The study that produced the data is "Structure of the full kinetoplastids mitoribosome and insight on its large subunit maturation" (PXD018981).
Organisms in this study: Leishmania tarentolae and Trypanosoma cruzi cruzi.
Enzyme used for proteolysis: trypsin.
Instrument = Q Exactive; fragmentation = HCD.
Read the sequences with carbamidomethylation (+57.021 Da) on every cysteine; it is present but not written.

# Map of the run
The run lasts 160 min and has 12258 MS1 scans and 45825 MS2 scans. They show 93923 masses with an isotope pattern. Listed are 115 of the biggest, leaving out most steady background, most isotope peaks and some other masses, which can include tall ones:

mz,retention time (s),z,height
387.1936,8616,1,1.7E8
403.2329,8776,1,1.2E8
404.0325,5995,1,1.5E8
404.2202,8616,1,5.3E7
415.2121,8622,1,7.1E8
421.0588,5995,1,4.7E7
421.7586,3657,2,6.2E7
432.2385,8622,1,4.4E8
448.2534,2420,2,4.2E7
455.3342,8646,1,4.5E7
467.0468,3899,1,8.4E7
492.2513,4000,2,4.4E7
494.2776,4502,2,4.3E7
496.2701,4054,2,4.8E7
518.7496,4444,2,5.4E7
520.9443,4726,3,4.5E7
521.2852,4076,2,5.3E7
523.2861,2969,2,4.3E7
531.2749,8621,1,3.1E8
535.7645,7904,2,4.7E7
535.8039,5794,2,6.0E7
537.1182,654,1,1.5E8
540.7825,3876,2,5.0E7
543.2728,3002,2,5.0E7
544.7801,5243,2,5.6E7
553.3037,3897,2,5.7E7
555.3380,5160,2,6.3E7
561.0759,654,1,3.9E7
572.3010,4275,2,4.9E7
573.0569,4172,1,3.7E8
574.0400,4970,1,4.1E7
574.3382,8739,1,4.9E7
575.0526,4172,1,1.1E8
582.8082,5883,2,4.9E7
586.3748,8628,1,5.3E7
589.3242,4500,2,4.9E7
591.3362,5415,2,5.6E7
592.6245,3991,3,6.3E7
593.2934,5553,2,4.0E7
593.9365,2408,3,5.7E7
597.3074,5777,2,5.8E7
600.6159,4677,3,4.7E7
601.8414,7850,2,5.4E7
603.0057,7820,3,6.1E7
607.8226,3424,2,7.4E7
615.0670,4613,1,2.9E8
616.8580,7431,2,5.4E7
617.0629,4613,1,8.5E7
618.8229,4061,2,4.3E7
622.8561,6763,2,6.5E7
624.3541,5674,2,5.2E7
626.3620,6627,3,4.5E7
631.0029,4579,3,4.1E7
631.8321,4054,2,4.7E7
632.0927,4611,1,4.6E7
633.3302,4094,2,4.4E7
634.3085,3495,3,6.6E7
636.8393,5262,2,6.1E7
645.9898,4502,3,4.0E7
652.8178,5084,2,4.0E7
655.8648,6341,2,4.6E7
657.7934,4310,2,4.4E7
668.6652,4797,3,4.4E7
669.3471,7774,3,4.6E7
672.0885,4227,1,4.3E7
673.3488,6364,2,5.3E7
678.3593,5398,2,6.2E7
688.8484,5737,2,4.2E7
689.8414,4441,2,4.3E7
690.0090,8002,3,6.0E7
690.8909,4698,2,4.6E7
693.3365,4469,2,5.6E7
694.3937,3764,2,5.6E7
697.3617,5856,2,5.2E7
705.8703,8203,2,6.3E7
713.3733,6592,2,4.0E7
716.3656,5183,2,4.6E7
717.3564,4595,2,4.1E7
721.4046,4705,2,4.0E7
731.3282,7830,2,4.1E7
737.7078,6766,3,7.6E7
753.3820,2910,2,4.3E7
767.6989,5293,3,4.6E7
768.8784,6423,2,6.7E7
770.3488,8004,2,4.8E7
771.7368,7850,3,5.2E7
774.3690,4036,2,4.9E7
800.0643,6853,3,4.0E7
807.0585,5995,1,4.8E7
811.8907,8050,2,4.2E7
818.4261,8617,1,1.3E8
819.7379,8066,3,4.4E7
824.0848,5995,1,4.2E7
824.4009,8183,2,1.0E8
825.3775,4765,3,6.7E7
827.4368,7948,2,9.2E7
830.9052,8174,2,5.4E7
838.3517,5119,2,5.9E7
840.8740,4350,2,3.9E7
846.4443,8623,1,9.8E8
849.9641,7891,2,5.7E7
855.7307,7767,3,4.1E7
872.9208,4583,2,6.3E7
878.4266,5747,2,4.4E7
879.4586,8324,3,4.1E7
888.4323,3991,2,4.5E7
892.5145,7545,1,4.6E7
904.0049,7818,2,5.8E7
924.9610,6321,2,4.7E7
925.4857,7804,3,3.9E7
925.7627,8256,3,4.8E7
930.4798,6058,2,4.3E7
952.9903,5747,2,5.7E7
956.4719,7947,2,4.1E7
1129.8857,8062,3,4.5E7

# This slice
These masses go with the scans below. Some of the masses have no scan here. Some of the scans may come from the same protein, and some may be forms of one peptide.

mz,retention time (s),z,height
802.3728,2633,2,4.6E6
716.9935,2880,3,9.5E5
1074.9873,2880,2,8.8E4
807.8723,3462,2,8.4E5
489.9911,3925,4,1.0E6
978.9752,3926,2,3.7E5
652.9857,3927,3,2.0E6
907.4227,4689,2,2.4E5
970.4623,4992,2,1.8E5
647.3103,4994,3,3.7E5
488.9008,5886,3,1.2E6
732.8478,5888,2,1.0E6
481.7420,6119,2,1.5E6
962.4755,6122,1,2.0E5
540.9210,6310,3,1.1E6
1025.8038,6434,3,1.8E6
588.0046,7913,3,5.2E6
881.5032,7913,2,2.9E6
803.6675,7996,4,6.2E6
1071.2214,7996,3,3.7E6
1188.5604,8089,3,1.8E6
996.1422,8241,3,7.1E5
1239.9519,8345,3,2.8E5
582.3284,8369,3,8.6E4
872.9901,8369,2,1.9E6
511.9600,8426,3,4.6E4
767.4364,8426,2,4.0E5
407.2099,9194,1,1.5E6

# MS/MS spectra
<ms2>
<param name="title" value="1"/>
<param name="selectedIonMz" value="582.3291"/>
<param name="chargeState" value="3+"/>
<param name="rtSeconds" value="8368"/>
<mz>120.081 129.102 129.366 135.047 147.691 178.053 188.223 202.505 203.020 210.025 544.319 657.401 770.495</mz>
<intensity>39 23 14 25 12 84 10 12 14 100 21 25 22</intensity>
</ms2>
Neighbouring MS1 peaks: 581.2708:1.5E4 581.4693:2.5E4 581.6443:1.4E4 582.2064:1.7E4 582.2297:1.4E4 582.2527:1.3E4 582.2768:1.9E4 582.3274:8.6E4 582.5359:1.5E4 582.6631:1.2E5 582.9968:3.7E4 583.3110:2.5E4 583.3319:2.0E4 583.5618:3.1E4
Peak identities: y4 at 544.319, y5 at 657.401, y6 at 770.495
Top candidate: [Gln->pyro-Glu]-QALLQSVDHLLQLQR
Estimated confidence: 0.60
Other contenders: other (0.40)
Source protein: Uncharacterized protein (LtaPh_3317300, A0A640KWM2), if the peptide is right

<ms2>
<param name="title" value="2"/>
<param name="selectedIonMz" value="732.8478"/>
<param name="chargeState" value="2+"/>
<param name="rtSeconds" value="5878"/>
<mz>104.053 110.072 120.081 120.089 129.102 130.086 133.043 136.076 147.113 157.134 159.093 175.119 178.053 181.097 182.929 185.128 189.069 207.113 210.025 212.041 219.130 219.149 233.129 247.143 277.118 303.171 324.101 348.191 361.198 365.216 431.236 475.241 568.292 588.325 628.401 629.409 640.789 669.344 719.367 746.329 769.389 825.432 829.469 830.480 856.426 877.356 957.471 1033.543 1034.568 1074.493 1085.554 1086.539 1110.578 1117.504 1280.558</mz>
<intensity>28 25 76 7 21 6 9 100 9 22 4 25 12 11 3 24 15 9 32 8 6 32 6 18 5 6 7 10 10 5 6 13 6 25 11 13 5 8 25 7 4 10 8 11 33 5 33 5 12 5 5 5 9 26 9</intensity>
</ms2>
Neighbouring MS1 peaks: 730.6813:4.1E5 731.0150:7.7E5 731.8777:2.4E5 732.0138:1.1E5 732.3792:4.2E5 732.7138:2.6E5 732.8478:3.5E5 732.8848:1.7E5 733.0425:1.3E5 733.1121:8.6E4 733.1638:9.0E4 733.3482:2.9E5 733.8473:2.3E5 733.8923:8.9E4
Peak identities: y1 at 175.119, y2 at 361.198, y3 at 475.241, y4 at 588.325, y5 at 719.367, y6 at 856.426, y7 at 957.471, y8 at 1117.504, y9 at 1280.558, y9(2+) at 640.789, b2 at 185.128, b3 at 348.191, b6 at 746.329, a2 at 157.134, internal YC at 324.101, imm M at 104.053, imm H at 110.072, imm C(cam) at 133.043, imm Y at 136.076, imm W at 159.093
Top candidate: LAYCTHMLNWR
Estimated confidence: 0.99
Source protein: Uncharacterized protein (LtaPh_3317300, A0A640KWM2)

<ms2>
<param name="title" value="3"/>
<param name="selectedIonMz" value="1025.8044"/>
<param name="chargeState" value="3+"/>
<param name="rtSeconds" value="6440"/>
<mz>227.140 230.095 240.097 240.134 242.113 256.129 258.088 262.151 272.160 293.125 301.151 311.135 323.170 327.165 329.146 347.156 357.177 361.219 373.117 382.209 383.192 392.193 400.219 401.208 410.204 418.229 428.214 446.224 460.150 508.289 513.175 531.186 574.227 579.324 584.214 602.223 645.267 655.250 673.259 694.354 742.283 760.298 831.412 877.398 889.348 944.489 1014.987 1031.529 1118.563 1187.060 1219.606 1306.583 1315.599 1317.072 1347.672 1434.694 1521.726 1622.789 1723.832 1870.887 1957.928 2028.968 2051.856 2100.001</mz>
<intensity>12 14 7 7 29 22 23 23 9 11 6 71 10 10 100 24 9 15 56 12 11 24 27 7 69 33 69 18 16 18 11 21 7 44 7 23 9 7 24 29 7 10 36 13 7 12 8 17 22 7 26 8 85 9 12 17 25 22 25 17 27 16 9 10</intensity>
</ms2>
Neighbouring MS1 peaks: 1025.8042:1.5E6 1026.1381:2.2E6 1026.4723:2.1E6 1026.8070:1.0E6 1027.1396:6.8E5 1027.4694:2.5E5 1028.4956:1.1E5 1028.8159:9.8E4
Peak identities: y2 at 262.151, y3 at 361.219, y4 at 508.289, y5 at 579.324, y6 at 694.354, y7 at 831.412, y8 at 944.489, y9 at 1031.529, y10 at 1118.563, y11 at 1219.606, y12 at 1347.672, y13 at 1434.694, y14 at 1521.726, y15 at 1622.789, y16 at 1723.832, y17 at 1870.887, y18 at 1957.928, y19 at 2028.968, y19(2+) at 1014.987, y20 at 2100.001, y23(2+) at 1187.060, y25(2+) at 1315.599, b4 at 347.156, b5 at 446.224, y25-H2O(2+) at 1306.583, b3-H2O at 242.113, b4-H2O at 329.146, b5-H2O at 428.214, a5 at 418.229, internal SAAA at 301.151, internal PCD at 373.117, internal PCDS at 460.150, internal PCDSA at 531.186, internal PCDSAA at 602.223
Top candidate: ATSSVPCDSAAASFTTSSQTSSLHDAFVSR
Estimated confidence: 0.99
Source protein: Uncharacterized protein (LtaPh_3317300, A0A640KWM2)

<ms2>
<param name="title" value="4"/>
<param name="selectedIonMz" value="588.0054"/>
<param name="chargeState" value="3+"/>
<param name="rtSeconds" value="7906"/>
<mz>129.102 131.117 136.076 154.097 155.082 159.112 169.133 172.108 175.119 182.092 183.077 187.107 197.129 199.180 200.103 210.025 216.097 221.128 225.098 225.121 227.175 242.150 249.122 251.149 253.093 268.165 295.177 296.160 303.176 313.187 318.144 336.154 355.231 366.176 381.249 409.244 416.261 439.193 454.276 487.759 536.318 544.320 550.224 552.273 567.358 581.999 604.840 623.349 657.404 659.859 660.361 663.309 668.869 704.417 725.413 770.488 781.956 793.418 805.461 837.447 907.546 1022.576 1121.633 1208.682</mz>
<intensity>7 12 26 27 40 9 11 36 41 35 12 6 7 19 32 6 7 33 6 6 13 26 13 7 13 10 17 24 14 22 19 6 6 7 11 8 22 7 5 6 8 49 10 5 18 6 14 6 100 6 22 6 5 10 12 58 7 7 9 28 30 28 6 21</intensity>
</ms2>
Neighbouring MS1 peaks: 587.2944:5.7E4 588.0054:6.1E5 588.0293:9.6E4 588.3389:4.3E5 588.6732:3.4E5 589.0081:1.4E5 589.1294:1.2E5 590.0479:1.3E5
Peak identities: y1 at 175.119, y2 at 303.176, y3 at 416.261, y4 at 544.320, y5 at 657.404, y6 at 770.488, y7 at 907.546, y7(2+) at 454.276, y8 at 1022.576, y9 at 1121.633, y10 at 1208.682, y10(2+) at 604.840, y11(2+) at 668.869, y12(2+) at 725.413, y13(2+) at 781.956, b2 at 200.103, b3 at 313.187, y11-H2O(2+) at 659.859, y11-NH3(2+) at 660.361, b2-H2O at 182.092, b2-NH3 at 183.077, b3-H2O at 295.177, b3-NH3 at 296.160, b4-NH3 at 409.244, b5-H2O at 536.318, b6-H2O at 623.349, b8-H2O at 837.447, b9-H2O(2+) at 487.759, a2 at 172.108, parent-H2O(3+) at 581.999, internal SV-CO at 159.112, internal SV at 187.107, internal LL-CO at 199.180, internal QS at 216.097, internal DH-CO at 225.098, internal LL at 227.175, internal LQ at 242.150, internal HL at 251.149, internal DH at 253.093, internal LLQ at 355.231, internal DHL at 366.176, internal SVDH at 439.193
Top candidate: QALLQSVDHLLQLQR
Estimated confidence: 0.99
Source protein: Uncharacterized protein (LtaPh_3317300, A0A640KWM2)

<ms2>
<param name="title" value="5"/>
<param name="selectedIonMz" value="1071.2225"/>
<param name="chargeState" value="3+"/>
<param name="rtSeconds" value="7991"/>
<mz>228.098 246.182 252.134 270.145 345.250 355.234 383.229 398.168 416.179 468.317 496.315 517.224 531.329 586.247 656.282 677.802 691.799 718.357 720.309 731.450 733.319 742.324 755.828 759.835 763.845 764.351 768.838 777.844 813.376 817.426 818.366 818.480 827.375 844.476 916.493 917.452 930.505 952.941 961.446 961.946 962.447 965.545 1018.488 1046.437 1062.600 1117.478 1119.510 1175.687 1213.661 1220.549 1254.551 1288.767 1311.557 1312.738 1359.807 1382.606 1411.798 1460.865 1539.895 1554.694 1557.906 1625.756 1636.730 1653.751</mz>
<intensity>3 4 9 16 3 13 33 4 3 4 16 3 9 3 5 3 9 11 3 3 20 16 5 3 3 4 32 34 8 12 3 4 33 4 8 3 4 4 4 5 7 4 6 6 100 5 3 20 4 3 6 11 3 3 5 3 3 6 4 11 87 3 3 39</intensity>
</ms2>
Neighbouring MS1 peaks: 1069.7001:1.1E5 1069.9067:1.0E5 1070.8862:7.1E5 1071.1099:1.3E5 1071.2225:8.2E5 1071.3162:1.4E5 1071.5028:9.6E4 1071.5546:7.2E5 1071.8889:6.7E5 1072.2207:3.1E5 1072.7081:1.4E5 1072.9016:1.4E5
Peak identities: y2 at 246.182, y3 at 345.250, y4 at 531.329, y6 at 731.450, y7 at 818.480, y8 at 965.545, y9 at 1062.600, y10 at 1175.687, y11 at 1288.767, y12 at 1359.807, y13 at 1460.865, y14 at 1557.906, b11 at 1046.437, b12 at 1117.478, b14 at 1311.557, b14(2+) at 656.282, b15 at 1382.606, b15(2+) at 691.799, b16(2+) at 742.324, b17 at 1554.694, b17(2+) at 777.844, b18 at 1653.751, b18(2+) at 827.375, b21(2+) at 961.946, b22(2+) at 1018.488, y14-H2O at 1539.895, b3-H2O at 228.098, b5-H2O at 416.179, b6-H2O at 517.224, b16-H2O(2+) at 733.319, b17-H2O(2+) at 768.838, b18-H2O(2+) at 818.366, b21-H2O(2+) at 952.941, a18 at 1625.756, internal PTA-H2O at 252.134, internal PTA at 270.145, internal PTAI at 383.229, internal PTAII at 496.315, internal PFSSLW at 718.357, b21(2+) iso1 at 962.447
Top candidate: ASSSTTSATHDAHGATAVPTAIIPFSSLWVVK via the M+1 peak
Estimated confidence: 0.99
Source protein: Uncharacterized protein (LtaPh_3317300, A0A640KWM2)

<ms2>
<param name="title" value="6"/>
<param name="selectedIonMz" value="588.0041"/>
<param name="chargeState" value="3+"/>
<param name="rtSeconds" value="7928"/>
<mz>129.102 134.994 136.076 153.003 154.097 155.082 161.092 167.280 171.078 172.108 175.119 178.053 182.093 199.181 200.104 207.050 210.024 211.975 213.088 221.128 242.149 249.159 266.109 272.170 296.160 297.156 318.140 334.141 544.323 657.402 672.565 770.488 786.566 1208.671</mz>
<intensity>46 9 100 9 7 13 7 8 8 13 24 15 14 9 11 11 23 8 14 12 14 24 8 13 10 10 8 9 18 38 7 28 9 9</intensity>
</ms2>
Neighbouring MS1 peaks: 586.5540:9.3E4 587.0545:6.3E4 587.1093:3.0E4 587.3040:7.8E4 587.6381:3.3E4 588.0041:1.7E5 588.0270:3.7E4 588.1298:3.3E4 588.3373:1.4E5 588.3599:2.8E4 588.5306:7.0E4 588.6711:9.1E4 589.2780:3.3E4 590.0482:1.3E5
The same precursor as scan 4 and at about the same time. Shared peaks include that scan's b2, y1, y4, y5, y6 and y10.
Peak identities: y1 at 175.119, y4 at 544.323, y5 at 657.402, y6 at 770.488, y10 at 1208.671, b2 at 200.104, b2-H2O at 182.093, b3-NH3 at 296.160, a2 at 172.108
Top candidate: QALLQSVDHLLQLQR
Estimated confidence: 0.90
Source protein: Uncharacterized protein (LtaPh_3317300, A0A640KWM2)

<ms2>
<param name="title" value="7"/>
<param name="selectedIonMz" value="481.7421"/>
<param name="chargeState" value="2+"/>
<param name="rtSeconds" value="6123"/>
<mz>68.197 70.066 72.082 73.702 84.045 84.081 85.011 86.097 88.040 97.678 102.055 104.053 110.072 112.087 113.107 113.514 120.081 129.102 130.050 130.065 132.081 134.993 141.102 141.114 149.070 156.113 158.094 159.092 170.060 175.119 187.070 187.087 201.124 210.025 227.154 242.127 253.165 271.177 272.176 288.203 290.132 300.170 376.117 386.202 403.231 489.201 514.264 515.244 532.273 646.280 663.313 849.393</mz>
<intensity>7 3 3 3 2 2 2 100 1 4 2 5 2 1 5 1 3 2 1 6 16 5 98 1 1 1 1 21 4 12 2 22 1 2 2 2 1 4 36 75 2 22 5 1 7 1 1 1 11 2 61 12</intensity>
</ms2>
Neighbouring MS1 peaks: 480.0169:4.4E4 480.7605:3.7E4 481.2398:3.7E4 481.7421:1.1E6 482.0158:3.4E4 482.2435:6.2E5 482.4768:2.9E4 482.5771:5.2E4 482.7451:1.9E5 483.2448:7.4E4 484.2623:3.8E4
Peak identities: y1 at 175.119, y2 at 288.203, y3 at 403.231, y4 at 532.273, y5 at 663.313, y6 at 849.393, b2 at 300.170, y1-NH3 at 158.094, y2-NH3 at 271.177, y3-NH3 at 386.202, y4-H2O at 514.264, y4-NH3 at 515.244, y5-NH3 at 646.280, a2 at 272.176, internal MED at 376.117, internal MEDI at 489.201, imm E-H2O at 84.045, imm L/I at 86.097, imm D at 88.040, imm E at 102.055, imm M at 104.053, imm R-NH3 at 112.087, imm W at 159.092
Top candidate: LWMEDIR
Estimated confidence: 0.99
Source protein: Uncharacterized protein (LtaPh_3317300, A0A640KWM2)

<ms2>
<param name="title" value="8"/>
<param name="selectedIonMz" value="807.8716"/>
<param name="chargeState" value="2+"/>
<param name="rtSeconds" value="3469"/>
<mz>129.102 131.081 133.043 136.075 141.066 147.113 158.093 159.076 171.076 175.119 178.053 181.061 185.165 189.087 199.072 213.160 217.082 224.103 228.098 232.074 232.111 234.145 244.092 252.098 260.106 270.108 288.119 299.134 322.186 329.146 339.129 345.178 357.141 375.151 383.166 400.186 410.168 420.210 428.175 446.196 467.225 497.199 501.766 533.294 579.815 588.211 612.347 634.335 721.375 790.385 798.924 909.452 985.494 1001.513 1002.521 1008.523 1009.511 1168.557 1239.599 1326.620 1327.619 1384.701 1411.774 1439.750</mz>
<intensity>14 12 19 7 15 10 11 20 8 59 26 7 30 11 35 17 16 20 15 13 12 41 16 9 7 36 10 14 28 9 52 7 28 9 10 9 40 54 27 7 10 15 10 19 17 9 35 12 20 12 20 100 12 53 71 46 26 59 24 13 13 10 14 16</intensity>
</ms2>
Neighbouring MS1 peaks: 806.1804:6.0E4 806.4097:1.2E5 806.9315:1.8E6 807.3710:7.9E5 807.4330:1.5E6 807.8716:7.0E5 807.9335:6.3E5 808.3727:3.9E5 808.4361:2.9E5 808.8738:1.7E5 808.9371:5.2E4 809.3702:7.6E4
Peak identities: y1 at 147.113, y2 at 234.145, y4 at 420.210, y5 at 533.294, y6 at 634.335, y7 at 721.375, y9 at 909.452, y10 at 1008.523, y11 at 1168.557, y12 at 1239.599, y13 at 1326.620, b2 at 217.082, b3 at 288.119, b4 at 375.151, y1-H2O at 129.102, y3-H2O at 345.178, b2-H2O at 199.072, b3-H2O at 270.108, b4-H2O at 357.141, b5-H2O at 428.175, b6-H2O at 588.211, a2 at 189.087, internal SA-CO at 131.081, internal SA-H2O at 141.066, internal SA at 159.076, internal AC at 232.074, internal CV-CO at 232.111, internal CV at 260.106, imm C(cam) at 133.043, y13 iso1 at 1327.619
Top candidate: ESASACVTSSTIGESK via the M+1 peak
Estimated confidence: 0.99
Source protein: Uncharacterized protein (LtaPh_3317300, A0A640KWM2)

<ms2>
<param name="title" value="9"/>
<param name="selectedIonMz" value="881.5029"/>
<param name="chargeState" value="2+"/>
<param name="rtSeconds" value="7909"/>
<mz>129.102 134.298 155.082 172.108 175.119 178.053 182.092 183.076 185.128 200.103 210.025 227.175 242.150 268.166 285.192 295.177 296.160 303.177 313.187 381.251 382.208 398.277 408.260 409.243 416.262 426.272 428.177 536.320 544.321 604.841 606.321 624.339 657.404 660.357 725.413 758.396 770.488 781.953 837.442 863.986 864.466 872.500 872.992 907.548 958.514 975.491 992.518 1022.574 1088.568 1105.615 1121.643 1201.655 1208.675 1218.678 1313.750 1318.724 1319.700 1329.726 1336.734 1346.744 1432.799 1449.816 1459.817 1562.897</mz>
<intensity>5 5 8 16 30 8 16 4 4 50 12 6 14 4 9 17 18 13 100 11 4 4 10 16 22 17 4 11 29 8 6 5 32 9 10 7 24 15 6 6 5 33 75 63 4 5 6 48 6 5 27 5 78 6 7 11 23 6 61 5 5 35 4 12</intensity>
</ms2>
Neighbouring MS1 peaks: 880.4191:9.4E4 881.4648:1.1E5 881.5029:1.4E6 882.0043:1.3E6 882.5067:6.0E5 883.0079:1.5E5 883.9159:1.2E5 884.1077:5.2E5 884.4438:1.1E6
Same neutral mass as scan 6, in a different charge state and at about the same time. The peaks in common include that scan's b2, y1, y4, y5, y6 and y10.
Peak identities: y1 at 175.119, y2 at 303.177, y3 at 416.262, y4 at 544.321, y5 at 657.404, y6 at 770.488, y7 at 907.548, y8 at 1022.574, y9 at 1121.643, y10 at 1208.675, y10(2+) at 604.841, y11 at 1336.734, y12 at 1449.816, y12(2+) at 725.413, y13 at 1562.897, y13(2+) at 781.953, b2 at 200.103, b3 at 313.187, b4 at 426.272, b9 at 992.518, b11 at 1218.678, b12 at 1346.744, b13 at 1459.817, y11-H2O at 1318.724, y11-NH3 at 1319.700, y11-NH3(2+) at 660.357, y12-NH3 at 1432.799, b2-H2O at 182.092, b2-NH3 at 183.076, b3-H2O at 295.177, b3-NH3 at 296.160, b4-H2O at 408.260, b4-NH3 at 409.243, b5-H2O at 536.320, b6-NH3 at 624.339, b8-H2O at 837.442, b9-NH3 at 975.491, b10-NH3 at 1088.568, b11-NH3 at 1201.655, b12-NH3 at 1329.726, a2 at 172.108, a3 at 285.192, a4 at 398.277, parent-H2O(2+) at 872.500, parent-NH3(2+) at 872.992, internal AL at 185.128, internal LL at 227.175, internal LQ at 242.150
Top candidate: QALLQSVDHLLQLQR
Estimated confidence: 0.99
Source protein: Uncharacterized protein (LtaPh_3317300, A0A640KWM2)

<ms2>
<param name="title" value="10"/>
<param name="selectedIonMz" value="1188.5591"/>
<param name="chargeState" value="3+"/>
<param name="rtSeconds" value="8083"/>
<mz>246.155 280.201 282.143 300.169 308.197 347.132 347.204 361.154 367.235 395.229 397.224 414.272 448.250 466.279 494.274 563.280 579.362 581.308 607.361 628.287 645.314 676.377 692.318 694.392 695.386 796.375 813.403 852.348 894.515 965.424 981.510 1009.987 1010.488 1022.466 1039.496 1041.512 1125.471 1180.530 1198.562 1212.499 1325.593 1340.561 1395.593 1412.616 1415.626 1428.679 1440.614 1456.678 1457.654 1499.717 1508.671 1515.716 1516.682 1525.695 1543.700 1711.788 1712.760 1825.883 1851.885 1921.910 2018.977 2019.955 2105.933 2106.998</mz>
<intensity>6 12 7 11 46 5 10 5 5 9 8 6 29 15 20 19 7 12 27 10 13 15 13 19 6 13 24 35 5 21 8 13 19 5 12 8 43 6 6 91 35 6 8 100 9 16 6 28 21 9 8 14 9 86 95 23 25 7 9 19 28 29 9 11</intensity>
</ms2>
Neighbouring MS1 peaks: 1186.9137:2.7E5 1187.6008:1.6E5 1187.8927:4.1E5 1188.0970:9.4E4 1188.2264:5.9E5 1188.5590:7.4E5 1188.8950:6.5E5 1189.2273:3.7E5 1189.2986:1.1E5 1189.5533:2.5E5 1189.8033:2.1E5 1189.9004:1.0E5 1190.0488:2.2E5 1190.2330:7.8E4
Peak identities: y2 at 246.155, y3 at 347.204, y4 at 448.250, y5 at 563.280, y5(2+) at 282.143, y6 at 692.318, y7 at 852.348, y8 at 965.424, y9 at 1125.471, y10 at 1212.499, y11 at 1325.593, y12 at 1412.616, y13 at 1525.695, y14 at 1711.788, y16 at 1921.910, y17 at 2018.977, y17(2+) at 1009.987, b5 at 645.314, b7 at 813.403, b9 at 1039.496, b13 at 1456.678, b14 at 1543.700, y12-NH3 at 1395.593, y13-NH3 at 1508.671, b5-NH3 at 628.287, b7-NH3 at 796.375, b9-NH3 at 1022.466, b11-NH3 at 1180.530, b12-NH3 at 1340.561, b18-NH3 at 2019.955, b18-NH3(2+) at 1010.488, a13 at 1428.679, internal LW at 300.169, internal PPL at 308.197, internal SLC at 361.154, internal SPPL at 395.229, internal PLW at 397.224, internal PPLW at 494.274, internal PPLWL at 607.361, internal PPLWLS at 694.392
Top candidate: QSLCRPAPEGTCVSPPLWLSLSCLCEDTTAR via the M+2 peak
Estimated confidence: 0.99
Source protein: Uncharacterized protein (LtaPh_3317300, A0A640KWM2)

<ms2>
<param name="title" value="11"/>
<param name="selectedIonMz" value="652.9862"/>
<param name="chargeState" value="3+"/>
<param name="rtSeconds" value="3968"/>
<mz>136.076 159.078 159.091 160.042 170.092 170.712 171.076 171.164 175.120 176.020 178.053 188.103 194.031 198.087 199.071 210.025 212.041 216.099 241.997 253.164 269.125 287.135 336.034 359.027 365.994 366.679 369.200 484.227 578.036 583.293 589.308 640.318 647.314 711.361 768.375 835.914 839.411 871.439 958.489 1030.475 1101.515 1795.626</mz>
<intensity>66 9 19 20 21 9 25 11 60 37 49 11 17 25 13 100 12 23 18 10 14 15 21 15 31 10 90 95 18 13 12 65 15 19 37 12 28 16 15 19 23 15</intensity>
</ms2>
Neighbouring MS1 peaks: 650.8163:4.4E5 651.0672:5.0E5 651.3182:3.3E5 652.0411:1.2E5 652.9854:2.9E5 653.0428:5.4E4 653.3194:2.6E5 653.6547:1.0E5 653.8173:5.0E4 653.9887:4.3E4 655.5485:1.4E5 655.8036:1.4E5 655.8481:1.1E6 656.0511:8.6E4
Peak identities: y1 at 175.120, y3 at 369.200, y4 at 484.227, y5 at 583.293, y6 at 640.318, y7 at 711.361, y8 at 768.375, y9 at 839.411, y16(2+) at 835.914, y17(2+) at 871.439, b2 at 216.099, b3 at 287.135, b2-H2O at 198.087, b2-NH3 at 199.071, b3-H2O at 269.125, b9-NH3 at 1030.475, b10-NH3 at 1101.515, a2 at 188.103, parent-NH3(3+) at 647.314, internal SA at 159.078, imm Y at 136.076, imm W at 159.091
Top candidate: QSAYWRPSAAAGAGVDGHR
Estimated confidence: 0.99
Source protein: Uncharacterized protein (LtaPh_3317300, A0A640KWM2)

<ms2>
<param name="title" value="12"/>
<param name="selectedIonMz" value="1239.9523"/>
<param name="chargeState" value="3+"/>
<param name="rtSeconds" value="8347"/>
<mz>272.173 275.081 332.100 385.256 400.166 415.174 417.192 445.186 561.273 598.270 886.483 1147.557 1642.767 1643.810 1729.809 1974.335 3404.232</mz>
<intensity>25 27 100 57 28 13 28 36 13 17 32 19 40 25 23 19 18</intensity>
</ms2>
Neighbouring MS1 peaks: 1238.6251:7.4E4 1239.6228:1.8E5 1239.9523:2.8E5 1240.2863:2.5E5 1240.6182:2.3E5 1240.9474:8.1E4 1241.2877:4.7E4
Peak identities: y2 at 272.173, y3 at 385.256, y7 at 886.483, y13 at 1642.767, y14 at 1729.809, b2 at 275.081, b3 at 332.100, b4 at 445.186, b6-NH3 at 598.270, a4 at 417.192
Top candidate: CNGILGLPANQLQHVCVLSPTQEWDLLCDLPR via the M+1 peak
Estimated confidence: 0.90
Source protein: Uncharacterized protein (LtaPh_3317300, A0A640KWM2)

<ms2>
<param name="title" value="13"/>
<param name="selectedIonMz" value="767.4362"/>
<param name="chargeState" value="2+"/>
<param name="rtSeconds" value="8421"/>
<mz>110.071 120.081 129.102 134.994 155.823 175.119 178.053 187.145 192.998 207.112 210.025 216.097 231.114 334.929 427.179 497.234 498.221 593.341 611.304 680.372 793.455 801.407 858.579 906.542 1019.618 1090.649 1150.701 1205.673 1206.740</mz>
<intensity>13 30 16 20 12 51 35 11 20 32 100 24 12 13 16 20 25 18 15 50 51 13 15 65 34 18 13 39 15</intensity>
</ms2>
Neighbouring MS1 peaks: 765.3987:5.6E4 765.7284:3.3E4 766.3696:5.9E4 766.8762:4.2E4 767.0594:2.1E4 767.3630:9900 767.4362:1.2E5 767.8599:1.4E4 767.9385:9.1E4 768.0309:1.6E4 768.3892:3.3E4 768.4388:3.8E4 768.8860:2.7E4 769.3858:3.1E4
Peak identities: y1 at 175.119, y5 at 593.341, y6 at 680.372, y7 at 793.455, y8 at 906.542, y9 at 1019.618, y10 at 1090.649, y11 at 1205.673, b2 at 216.097, b4-NH3 at 427.179, b5-H2O at 497.234, b5-NH3 at 498.221, b6-NH3 at 611.304, imm F at 120.081
Top candidate: QSIDALLLSSLFAR
Estimated confidence: 0.99
Source protein: Uncharacterized protein (LtaPh_3317300, A0A640KWM2)

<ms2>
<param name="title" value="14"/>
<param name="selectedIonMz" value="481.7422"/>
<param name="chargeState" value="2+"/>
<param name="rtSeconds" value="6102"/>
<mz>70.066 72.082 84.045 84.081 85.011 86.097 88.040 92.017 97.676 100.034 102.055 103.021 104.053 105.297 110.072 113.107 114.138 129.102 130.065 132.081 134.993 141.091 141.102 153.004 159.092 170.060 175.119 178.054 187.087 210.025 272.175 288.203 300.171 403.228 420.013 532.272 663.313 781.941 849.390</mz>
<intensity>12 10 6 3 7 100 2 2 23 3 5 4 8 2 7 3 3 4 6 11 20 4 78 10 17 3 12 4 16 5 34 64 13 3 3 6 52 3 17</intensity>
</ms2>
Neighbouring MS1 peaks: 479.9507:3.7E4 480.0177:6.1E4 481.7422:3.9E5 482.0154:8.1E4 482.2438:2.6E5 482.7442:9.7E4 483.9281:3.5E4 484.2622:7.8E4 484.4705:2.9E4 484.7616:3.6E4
Same precursor as scan 7 and at about the same time. Shared peaks include scan 7's b2, y1, y2, y3, y4, y5 and y6.
Peak identities: y1 at 175.119, y2 at 288.203, y3 at 403.228, y4 at 532.272, y5 at 663.313, y6 at 849.390, b2 at 300.171, a2 at 272.175, imm E-H2O at 84.045, imm L/I at 86.097, imm D at 88.040, imm E at 102.055, imm M at 104.053, imm W at 159.092
Top candidate: LWMEDIR
Estimated confidence: 0.99
Source protein: Uncharacterized protein (LtaPh_3317300, A0A640KWM2)

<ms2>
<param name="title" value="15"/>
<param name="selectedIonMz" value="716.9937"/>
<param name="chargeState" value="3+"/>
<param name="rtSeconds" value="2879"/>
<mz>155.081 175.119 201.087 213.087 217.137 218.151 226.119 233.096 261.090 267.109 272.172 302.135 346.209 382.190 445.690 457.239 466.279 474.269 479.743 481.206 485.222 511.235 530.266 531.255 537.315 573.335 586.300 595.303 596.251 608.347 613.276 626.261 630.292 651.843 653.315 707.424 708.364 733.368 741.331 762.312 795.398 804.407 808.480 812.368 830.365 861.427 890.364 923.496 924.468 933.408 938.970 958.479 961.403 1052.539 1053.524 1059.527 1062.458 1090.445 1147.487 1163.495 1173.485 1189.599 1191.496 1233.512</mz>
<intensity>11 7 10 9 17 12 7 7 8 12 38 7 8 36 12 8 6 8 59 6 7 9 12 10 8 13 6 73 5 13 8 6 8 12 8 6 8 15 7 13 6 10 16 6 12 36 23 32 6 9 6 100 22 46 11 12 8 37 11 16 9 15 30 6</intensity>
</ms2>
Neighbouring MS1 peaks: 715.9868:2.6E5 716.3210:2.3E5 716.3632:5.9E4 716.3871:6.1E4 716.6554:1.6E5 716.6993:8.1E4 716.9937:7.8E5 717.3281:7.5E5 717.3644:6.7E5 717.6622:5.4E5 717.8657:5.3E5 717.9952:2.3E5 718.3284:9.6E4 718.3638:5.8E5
Peak identities: y2 at 218.151, y3 at 346.209, y4 at 474.269, y5 at 573.335, y6 at 733.368, y7 at 804.407, y8 at 861.427, y9 at 958.479, y9(2+) at 479.743, y10 at 1059.527, y10(2+) at 530.266, b2 at 261.090, b6 at 762.312, b7 at 890.364, b7(2+) at 445.690, b8 at 961.403, b8(2+) at 481.206, b9 at 1090.445, b10 at 1191.496, b10(2+) at 596.251, y4-NH3 at 457.239, b10-H2O at 1173.485, a2 at 233.096, a8 at 933.408, a9 at 1062.458, a10 at 1163.495, internal PG at 155.081, internal AE at 201.087, internal PGA at 226.119, internal AET at 302.135, internal PGACV at 485.222, internal PGACVQ at 613.276
Top candidate: MEERSEQAETPGACVQQAK
Estimated confidence: 0.99
Source protein: Uncharacterized protein (LtaPh_3317300, A0A640KWM2)

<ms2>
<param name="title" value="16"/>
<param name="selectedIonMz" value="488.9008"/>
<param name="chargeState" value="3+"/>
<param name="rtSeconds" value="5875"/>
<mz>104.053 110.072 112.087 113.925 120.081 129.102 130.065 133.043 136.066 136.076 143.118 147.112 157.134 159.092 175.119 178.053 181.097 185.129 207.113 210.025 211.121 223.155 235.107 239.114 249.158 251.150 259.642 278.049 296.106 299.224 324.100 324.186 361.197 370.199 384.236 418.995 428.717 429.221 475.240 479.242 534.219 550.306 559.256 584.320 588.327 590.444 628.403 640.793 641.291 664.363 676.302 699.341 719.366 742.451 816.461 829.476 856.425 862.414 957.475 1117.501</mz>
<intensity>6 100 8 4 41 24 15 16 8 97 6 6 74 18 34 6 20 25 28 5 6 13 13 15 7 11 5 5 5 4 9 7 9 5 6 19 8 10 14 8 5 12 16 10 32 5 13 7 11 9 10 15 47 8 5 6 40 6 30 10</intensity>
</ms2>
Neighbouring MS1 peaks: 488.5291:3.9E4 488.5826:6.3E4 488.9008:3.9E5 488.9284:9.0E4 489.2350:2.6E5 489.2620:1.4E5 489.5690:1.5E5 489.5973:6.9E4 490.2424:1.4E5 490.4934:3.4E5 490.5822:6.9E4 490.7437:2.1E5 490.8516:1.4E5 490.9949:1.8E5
Same neutral mass as scan 2, at another charge and at about the same time. Shared peaks include that scan's y2, y3, y4, y5, y6, y7, y8 and y9(2+).
Peak identities: y1 at 175.119, y2 at 361.197, y3 at 475.240, y4 at 588.327, y5 at 719.366, y6 at 856.425, y6(2+) at 428.717, y7 at 957.475, y7(2+) at 479.242, y8 at 1117.501, y8(2+) at 559.256, y9(2+) at 640.793, y10(2+) at 676.302, b2 at 185.129, a2 at 157.134, internal AY-CO at 207.113, internal TH-CO at 211.121, internal AY at 235.107, internal TH at 239.114, internal YC-CO at 296.106, internal YC at 324.100, imm M at 104.053, imm H at 110.072, imm R-NH3 at 112.087, imm C(cam) at 133.043, imm Y at 136.076, imm W at 159.092
Top candidate: LAYCTHMLNWR
Estimated confidence: 0.99
Source protein: Uncharacterized protein (LtaPh_3317300, A0A640KWM2)

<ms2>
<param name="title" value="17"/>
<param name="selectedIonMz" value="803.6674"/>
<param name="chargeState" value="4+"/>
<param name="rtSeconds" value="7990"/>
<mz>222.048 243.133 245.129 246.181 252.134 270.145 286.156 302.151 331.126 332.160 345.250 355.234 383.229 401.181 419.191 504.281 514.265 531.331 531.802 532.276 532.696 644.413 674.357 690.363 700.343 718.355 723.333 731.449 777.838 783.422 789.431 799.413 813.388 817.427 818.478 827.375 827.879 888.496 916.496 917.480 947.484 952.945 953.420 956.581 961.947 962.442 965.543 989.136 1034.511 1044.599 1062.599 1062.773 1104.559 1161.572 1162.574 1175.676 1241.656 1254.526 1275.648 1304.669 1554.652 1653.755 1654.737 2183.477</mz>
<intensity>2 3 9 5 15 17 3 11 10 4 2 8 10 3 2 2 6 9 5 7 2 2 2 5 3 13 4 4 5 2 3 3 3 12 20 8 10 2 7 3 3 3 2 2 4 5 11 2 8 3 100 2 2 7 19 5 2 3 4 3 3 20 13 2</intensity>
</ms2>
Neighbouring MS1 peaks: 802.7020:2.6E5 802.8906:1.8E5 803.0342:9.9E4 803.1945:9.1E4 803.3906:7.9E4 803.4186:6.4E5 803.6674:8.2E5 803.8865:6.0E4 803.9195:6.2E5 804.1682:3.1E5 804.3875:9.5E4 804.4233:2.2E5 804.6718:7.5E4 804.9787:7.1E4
Peak identities: y2 at 246.181, y3 at 345.250, y4 at 531.331, y5 at 644.413, y6 at 731.449, y7 at 818.478, y8 at 965.543, y9 at 1062.599, y9(2+) at 531.802, y10 at 1175.676, b13 at 1254.526, b17(2+) at 777.838, b18 at 1653.755, b18(2+) at 827.375, b21(2+) at 961.947, y9-H2O at 1044.599, b21-H2O(2+) at 952.945, internal PF at 245.129, internal PTA-H2O at 252.134, internal PTA at 270.145, internal WV at 286.156, internal PFS at 332.160, internal PTAI at 383.229, internal PFSS at 419.191, internal PFSSL at 532.276, internal PFSSLW at 718.355, b18(2+) iso1 at 827.879, b21(2+) iso1 at 962.442
Top candidate: ASSSTTSATHDAHGATAVPTAIIPFSSLWVVK via the M+1 peak
Estimated confidence: 0.90
Source protein: Uncharacterized protein (LtaPh_3317300, A0A640KWM2)

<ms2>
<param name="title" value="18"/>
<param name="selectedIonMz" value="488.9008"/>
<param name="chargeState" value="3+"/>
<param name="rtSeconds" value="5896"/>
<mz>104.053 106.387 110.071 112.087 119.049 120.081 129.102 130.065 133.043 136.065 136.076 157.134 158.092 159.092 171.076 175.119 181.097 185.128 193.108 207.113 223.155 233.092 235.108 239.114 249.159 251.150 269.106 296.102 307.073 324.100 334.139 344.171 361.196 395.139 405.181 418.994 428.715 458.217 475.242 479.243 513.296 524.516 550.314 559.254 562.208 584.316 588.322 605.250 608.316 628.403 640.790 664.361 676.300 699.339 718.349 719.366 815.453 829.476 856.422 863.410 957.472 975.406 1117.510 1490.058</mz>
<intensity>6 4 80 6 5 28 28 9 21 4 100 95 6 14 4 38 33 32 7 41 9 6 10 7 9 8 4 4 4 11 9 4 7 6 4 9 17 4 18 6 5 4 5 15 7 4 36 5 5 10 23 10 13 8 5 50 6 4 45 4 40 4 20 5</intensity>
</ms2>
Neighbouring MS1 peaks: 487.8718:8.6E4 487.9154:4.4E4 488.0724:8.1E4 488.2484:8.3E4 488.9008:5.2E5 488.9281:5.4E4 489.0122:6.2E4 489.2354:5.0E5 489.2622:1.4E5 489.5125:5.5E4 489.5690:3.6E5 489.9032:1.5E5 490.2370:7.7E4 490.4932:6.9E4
Same precursor as scan 16 and at about the same time. Recurring here: that scan's y6, y6(2+), y7, y7(2+), y8, y8(2+), y9(2+) and y10(2+).
Peak identities: y1 at 175.119, y2 at 361.196, y3 at 475.242, y4 at 588.322, y5 at 719.366, y6 at 856.422, y6(2+) at 428.715, y7 at 957.472, y7(2+) at 479.243, y8 at 1117.510, y8(2+) at 559.254, y9(2+) at 640.790, y10(2+) at 676.300, b2 at 185.128, y1-NH3 at 158.092, y2-NH3 at 344.171, y3-NH3 at 458.217, a2 at 157.134, internal AY-CO at 207.113, internal AY at 235.108, internal TH at 239.114, internal HM at 269.106, internal YC at 324.100, internal AYC at 395.139, internal YCTH at 562.208, imm M at 104.053, imm H at 110.071, imm R-NH3 at 112.087, imm C(cam) at 133.043, imm Y at 136.076, imm W at 159.092
Top candidate: LAYCTHMLNWR
Estimated confidence: 0.99
Source protein: Uncharacterized protein (LtaPh_3317300, A0A640KWM2)

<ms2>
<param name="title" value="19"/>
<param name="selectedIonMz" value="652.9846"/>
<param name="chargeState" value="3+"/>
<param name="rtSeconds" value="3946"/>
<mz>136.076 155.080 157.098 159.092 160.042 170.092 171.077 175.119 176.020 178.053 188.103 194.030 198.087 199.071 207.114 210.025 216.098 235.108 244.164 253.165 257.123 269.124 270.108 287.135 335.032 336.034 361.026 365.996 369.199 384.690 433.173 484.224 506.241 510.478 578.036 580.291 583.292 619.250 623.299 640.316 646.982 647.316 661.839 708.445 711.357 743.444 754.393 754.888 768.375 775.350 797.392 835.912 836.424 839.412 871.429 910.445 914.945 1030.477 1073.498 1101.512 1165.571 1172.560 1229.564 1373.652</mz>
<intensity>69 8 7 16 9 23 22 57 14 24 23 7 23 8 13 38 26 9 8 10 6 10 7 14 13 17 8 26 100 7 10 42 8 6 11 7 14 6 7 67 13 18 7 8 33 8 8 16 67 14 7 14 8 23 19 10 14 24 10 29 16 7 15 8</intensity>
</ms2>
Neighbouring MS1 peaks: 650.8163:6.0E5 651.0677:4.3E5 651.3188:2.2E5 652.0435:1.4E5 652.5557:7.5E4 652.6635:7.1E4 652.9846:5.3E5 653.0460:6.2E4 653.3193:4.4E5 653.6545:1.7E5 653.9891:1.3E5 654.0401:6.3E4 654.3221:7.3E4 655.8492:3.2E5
The same precursor as scan 11 and at about the same time. Recurring here: that scan's y4, y5, y6, y7, y8, y9, y16(2+) and y17(2+).
Peak identities: y1 at 175.119, y3 at 369.199, y4 at 484.224, y5 at 583.292, y6 at 640.316, y7 at 711.357, y8 at 768.375, y8(2+) at 384.690, y9 at 839.412, y10 at 910.445, y13 at 1165.571, y16(2+) at 835.912, y17(2+) at 871.429, y18(2+) at 914.945, b2 at 216.098, b3 at 287.135, b2-H2O at 198.087, b2-NH3 at 199.071, b3-H2O at 269.124, b3-NH3 at 270.108, b4-NH3 at 433.173, b5-NH3 at 619.250, b6-NH3 at 775.350, b9-NH3 at 1030.477, b10-NH3 at 1101.512, b12-NH3 at 1229.564, a2 at 188.103, parent-H2O(3+) at 646.982, parent-NH3(3+) at 647.316, internal GV at 157.098, internal AY-CO at 207.114, internal AY at 235.108, internal AGAG at 257.123, imm Y at 136.076, imm W at 159.092
Top candidate: QSAYWRPSAAAGAGVDGHR
Estimated confidence: 0.99
Source protein: Uncharacterized protein (LtaPh_3317300, A0A640KWM2)

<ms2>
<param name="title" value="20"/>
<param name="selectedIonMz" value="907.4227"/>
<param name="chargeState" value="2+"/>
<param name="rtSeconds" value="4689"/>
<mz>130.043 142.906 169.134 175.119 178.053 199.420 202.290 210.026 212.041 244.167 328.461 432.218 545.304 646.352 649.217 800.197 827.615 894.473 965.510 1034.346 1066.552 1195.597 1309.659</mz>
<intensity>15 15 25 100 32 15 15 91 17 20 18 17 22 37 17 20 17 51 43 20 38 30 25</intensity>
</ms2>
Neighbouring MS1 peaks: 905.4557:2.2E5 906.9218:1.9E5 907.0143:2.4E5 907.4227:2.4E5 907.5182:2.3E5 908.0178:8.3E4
Peak identities: y1 at 175.119, y3 at 432.218, y4 at 545.304, y5 at 646.352, y7 at 894.473, y8 at 965.510, y9 at 1066.552, y10 at 1195.597
Top candidate: GASSNSNETATFTLQER via the M+1 peak
Estimated confidence: 0.99
Source protein: Uncharacterized protein (LtaPh_3317300, A0A640KWM2)

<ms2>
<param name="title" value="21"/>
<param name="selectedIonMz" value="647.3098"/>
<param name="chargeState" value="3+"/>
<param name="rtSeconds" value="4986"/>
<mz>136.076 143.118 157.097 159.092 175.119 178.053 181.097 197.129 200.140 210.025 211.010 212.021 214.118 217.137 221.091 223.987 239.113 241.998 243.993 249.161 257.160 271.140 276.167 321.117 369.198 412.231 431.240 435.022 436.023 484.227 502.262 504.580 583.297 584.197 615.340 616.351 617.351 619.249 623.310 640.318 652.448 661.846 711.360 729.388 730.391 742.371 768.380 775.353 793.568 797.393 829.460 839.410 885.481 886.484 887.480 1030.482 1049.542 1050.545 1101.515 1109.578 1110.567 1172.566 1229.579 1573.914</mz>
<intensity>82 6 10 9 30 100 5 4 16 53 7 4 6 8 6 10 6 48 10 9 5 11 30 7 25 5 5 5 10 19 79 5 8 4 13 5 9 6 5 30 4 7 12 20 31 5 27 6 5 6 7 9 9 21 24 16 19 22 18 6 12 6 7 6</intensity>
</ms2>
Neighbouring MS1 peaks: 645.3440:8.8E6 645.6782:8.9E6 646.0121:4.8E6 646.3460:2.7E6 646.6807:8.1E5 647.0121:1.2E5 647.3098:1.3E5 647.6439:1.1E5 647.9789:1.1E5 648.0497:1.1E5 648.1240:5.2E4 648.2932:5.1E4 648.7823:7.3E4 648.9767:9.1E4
Against scan 19, the neutral mass is about 17.02 Da lighter. Recurring here: that scan's y1, y3, y4, y5, y6, y7, y8 and y9.
Peak identities: y1 at 175.119, y3 at 369.198, y4 at 484.227, y5 at 583.297, y6 at 640.318, y7 at 711.360, y8 at 768.380, y9 at 839.410, b5 at 619.249, b6 at 775.353, b9 at 1030.482, b10 at 1101.515, b11 at 1172.566, b12 at 1229.579, internal AAA at 214.118, internal AAAG at 271.140, internal RPSA at 412.231, imm Y at 136.076, imm W at 159.092
Top candidate: [Gln->pyro-Glu]-QSAYWRPSAAAGAGVDGHR
Estimated confidence: 0.99
Source protein: Uncharacterized protein (LtaPh_3317300, A0A640KWM2)

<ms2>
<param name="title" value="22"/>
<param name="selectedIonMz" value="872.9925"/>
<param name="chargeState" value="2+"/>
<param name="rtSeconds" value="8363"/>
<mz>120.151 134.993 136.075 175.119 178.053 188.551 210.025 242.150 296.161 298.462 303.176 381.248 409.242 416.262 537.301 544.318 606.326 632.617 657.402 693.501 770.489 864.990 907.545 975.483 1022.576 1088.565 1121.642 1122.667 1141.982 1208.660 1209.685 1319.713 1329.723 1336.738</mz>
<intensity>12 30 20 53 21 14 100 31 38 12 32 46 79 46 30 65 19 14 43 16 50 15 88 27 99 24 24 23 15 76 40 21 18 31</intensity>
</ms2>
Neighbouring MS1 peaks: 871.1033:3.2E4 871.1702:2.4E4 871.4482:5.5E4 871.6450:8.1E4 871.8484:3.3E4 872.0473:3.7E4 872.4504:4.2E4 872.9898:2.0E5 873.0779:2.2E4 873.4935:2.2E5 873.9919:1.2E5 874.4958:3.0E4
Compared with scan 6, this peptide measures about 17.02 Da lighter. The peaks in common include that scan's y1, y4, y5, y6 and y10.
Peak identities: y1 at 175.119, y2 at 303.176, y3 at 416.262, y4 at 544.318, y5 at 657.402, y6 at 770.489, y7 at 907.545, y8 at 1022.576, y9 at 1121.642, y10 at 1208.660, y11 at 1336.738, b3 at 296.161, b4 at 409.242, b5 at 537.301, b9 at 975.483, b10 at 1088.565, b12 at 1329.723, y11-NH3 at 1319.713, b6-H2O at 606.326, a4 at 381.248, internal LQ at 242.150
Top candidate: [Gln->pyro-Glu]-QALLQSVDHLLQLQR
Estimated confidence: 0.99
Source protein: Uncharacterized protein (LtaPh_3317300, A0A640KWM2)

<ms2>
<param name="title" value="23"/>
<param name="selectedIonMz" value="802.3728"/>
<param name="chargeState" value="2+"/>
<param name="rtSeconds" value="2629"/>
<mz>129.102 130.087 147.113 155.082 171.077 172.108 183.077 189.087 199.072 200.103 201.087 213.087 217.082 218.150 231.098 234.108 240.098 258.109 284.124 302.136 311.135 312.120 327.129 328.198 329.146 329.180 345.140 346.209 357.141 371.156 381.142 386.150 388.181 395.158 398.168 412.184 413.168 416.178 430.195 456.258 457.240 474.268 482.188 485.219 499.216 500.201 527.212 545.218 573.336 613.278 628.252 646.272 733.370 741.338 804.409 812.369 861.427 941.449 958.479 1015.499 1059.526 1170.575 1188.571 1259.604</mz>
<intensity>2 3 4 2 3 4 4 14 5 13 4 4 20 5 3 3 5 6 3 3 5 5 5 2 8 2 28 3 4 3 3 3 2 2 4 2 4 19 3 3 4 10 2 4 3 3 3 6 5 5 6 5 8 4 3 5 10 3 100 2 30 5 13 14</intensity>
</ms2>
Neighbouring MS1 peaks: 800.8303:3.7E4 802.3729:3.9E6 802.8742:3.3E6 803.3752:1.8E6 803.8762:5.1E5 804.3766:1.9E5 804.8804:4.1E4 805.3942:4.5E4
Compared with scan 15, this peptide measures about 545.23 Da lighter. Shared peaks include scan 15's y3, y4, y5, y6, y7, y8, y9 and y10. Shifted by that mass: that scan's b6 to 217.082 (b2 here), b7 to 345.140 (b3 here), b8 to 416.178 (b4 here), b9 to 545.218 (b5 here), b10 to 646.272 (b6 here).
Peak identities: y1 at 147.113, y2 at 218.150, y3 at 346.209, y4 at 474.268, y5 at 573.336, y6 at 733.370, y7 at 804.409, y8 at 861.427, y9 at 958.479, y10 at 1059.526, y11 at 1188.571, y12 at 1259.604, b2 at 217.082, b3 at 345.140, b4 at 416.178, b5 at 545.218, b6 at 646.272, y1-H2O at 129.102, y1-NH3 at 130.087, y3-H2O at 328.198, y3-NH3 at 329.180, y4-H2O at 456.258, y4-NH3 at 457.240, y9-NH3 at 941.449, b2-H2O at 199.072, b3-H2O at 327.129, b4-H2O at 398.168, b5-H2O at 527.212, b6-H2O at 628.252, a2 at 189.087, a4 at 388.181, internal PG at 155.082, internal QA-CO at 172.108, internal AE-H2O at 183.077, internal QA at 200.103, internal AE at 201.087, internal ET-H2O at 213.087, internal ET at 231.098, internal EQ-H2O at 240.098, internal EQ at 258.109, internal AET-H2O at 284.124, internal AET at 302.136, internal EQA-H2O at 311.135, internal EQA at 329.146, internal PGAC at 386.150, internal QAET at 430.195, internal PGACV at 485.219, internal PGACVQ at 613.278
Top candidate: SEQAETPGACVQQAK
Estimated confidence: 0.99
Source protein: Uncharacterized protein (LtaPh_3317300, A0A640KWM2)

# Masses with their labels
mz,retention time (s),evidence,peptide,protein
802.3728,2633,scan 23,SEQAETPGACVQQAK,Uncharacterized protein (A0A640KWM2)
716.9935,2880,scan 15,MEERSEQAETPGACVQQAK,Uncharacterized protein (A0A640KWM2)
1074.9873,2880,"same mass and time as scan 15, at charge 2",MEERSEQAETPGACVQQAK,Uncharacterized protein (A0A640KWM2)
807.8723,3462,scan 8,ESASACVTSSTIGESK via the M+1 peak,Uncharacterized protein (A0A640KWM2)
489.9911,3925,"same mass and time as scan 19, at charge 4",QSAYWRPSAAAGAGVDGHR,Uncharacterized protein (A0A640KWM2)
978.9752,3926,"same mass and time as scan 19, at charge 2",QSAYWRPSAAAGAGVDGHR,Uncharacterized protein (A0A640KWM2)
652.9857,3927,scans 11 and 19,QSAYWRPSAAAGAGVDGHR,Uncharacterized protein (A0A640KWM2)
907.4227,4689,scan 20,GASSNSNETATFTLQER via the M+1 peak,Uncharacterized protein (A0A640KWM2)
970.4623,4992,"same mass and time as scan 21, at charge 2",[Gln->pyro-Glu]-QSAYWRPSAAAGAGVDGHR,Uncharacterized protein (A0A640KWM2)
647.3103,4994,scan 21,[Gln->pyro-Glu]-QSAYWRPSAAAGAGVDGHR,Uncharacterized protein (A0A640KWM2)
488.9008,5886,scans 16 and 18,LAYCTHMLNWR,Uncharacterized protein (A0A640KWM2)
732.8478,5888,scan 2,LAYCTHMLNWR,Uncharacterized protein (A0A640KWM2)
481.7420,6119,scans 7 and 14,LWMEDIR,Uncharacterized protein (A0A640KWM2)
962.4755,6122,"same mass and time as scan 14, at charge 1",LWMEDIR,Uncharacterized protein (A0A640KWM2)
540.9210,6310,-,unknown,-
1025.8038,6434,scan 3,ATSSVPCDSAAASFTTSSQTSSLHDAFVSR,Uncharacterized protein (A0A640KWM2)
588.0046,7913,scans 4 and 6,QALLQSVDHLLQLQR,Uncharacterized protein (A0A640KWM2)
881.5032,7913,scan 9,QALLQSVDHLLQLQR,Uncharacterized protein (A0A640KWM2)
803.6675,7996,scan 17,ASSSTTSATHDAHGATAVPTAIIPFSSLWVVK via the M+1 peak,Uncharacterized protein (A0A640KWM2)
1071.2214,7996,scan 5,ASSSTTSATHDAHGATAVPTAIIPFSSLWVVK via the M+1 peak,Uncharacterized protein (A0A640KWM2)
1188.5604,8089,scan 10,QSLCRPAPEGTCVSPPLWLSLSCLCEDTTAR via the M+2 peak,Uncharacterized protein (A0A640KWM2)
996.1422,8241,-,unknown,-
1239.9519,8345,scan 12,CNGILGLPANQLQHVCVLSPTQEWDLLCDLPR via the M+1 peak,Uncharacterized protein (A0A640KWM2)
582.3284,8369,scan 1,[Gln->pyro-Glu]-QALLQSVDHLLQLQR (uncertain),"Uncharacterized protein (A0A640KWM2), if the peptide is right"
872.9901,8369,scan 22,[Gln->pyro-Glu]-QALLQSVDHLLQLQR,Uncharacterized protein (A0A640KWM2)
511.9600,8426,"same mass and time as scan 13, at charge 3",QSIDALLLSSLFAR,Uncharacterized protein (A0A640KWM2)
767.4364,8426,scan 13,QSIDALLLSSLFAR,Uncharacterized protein (A0A640KWM2)
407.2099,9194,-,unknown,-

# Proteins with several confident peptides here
- Scans 2, 3, 4, 5, 6, 7, 8, 9, 10, 11, 12, 13, 14, 15, 16, 17, 18, 19, 20, 21, 22 and 23: 13 peptides of Uncharacterized protein (LtaPh_3317300, A0A640KWM2). These scans cover residues 73-102, 138-186, 252-326, 330-344, 350-381 and 384-425 of its 526 residues. Scan 1 may belong here too.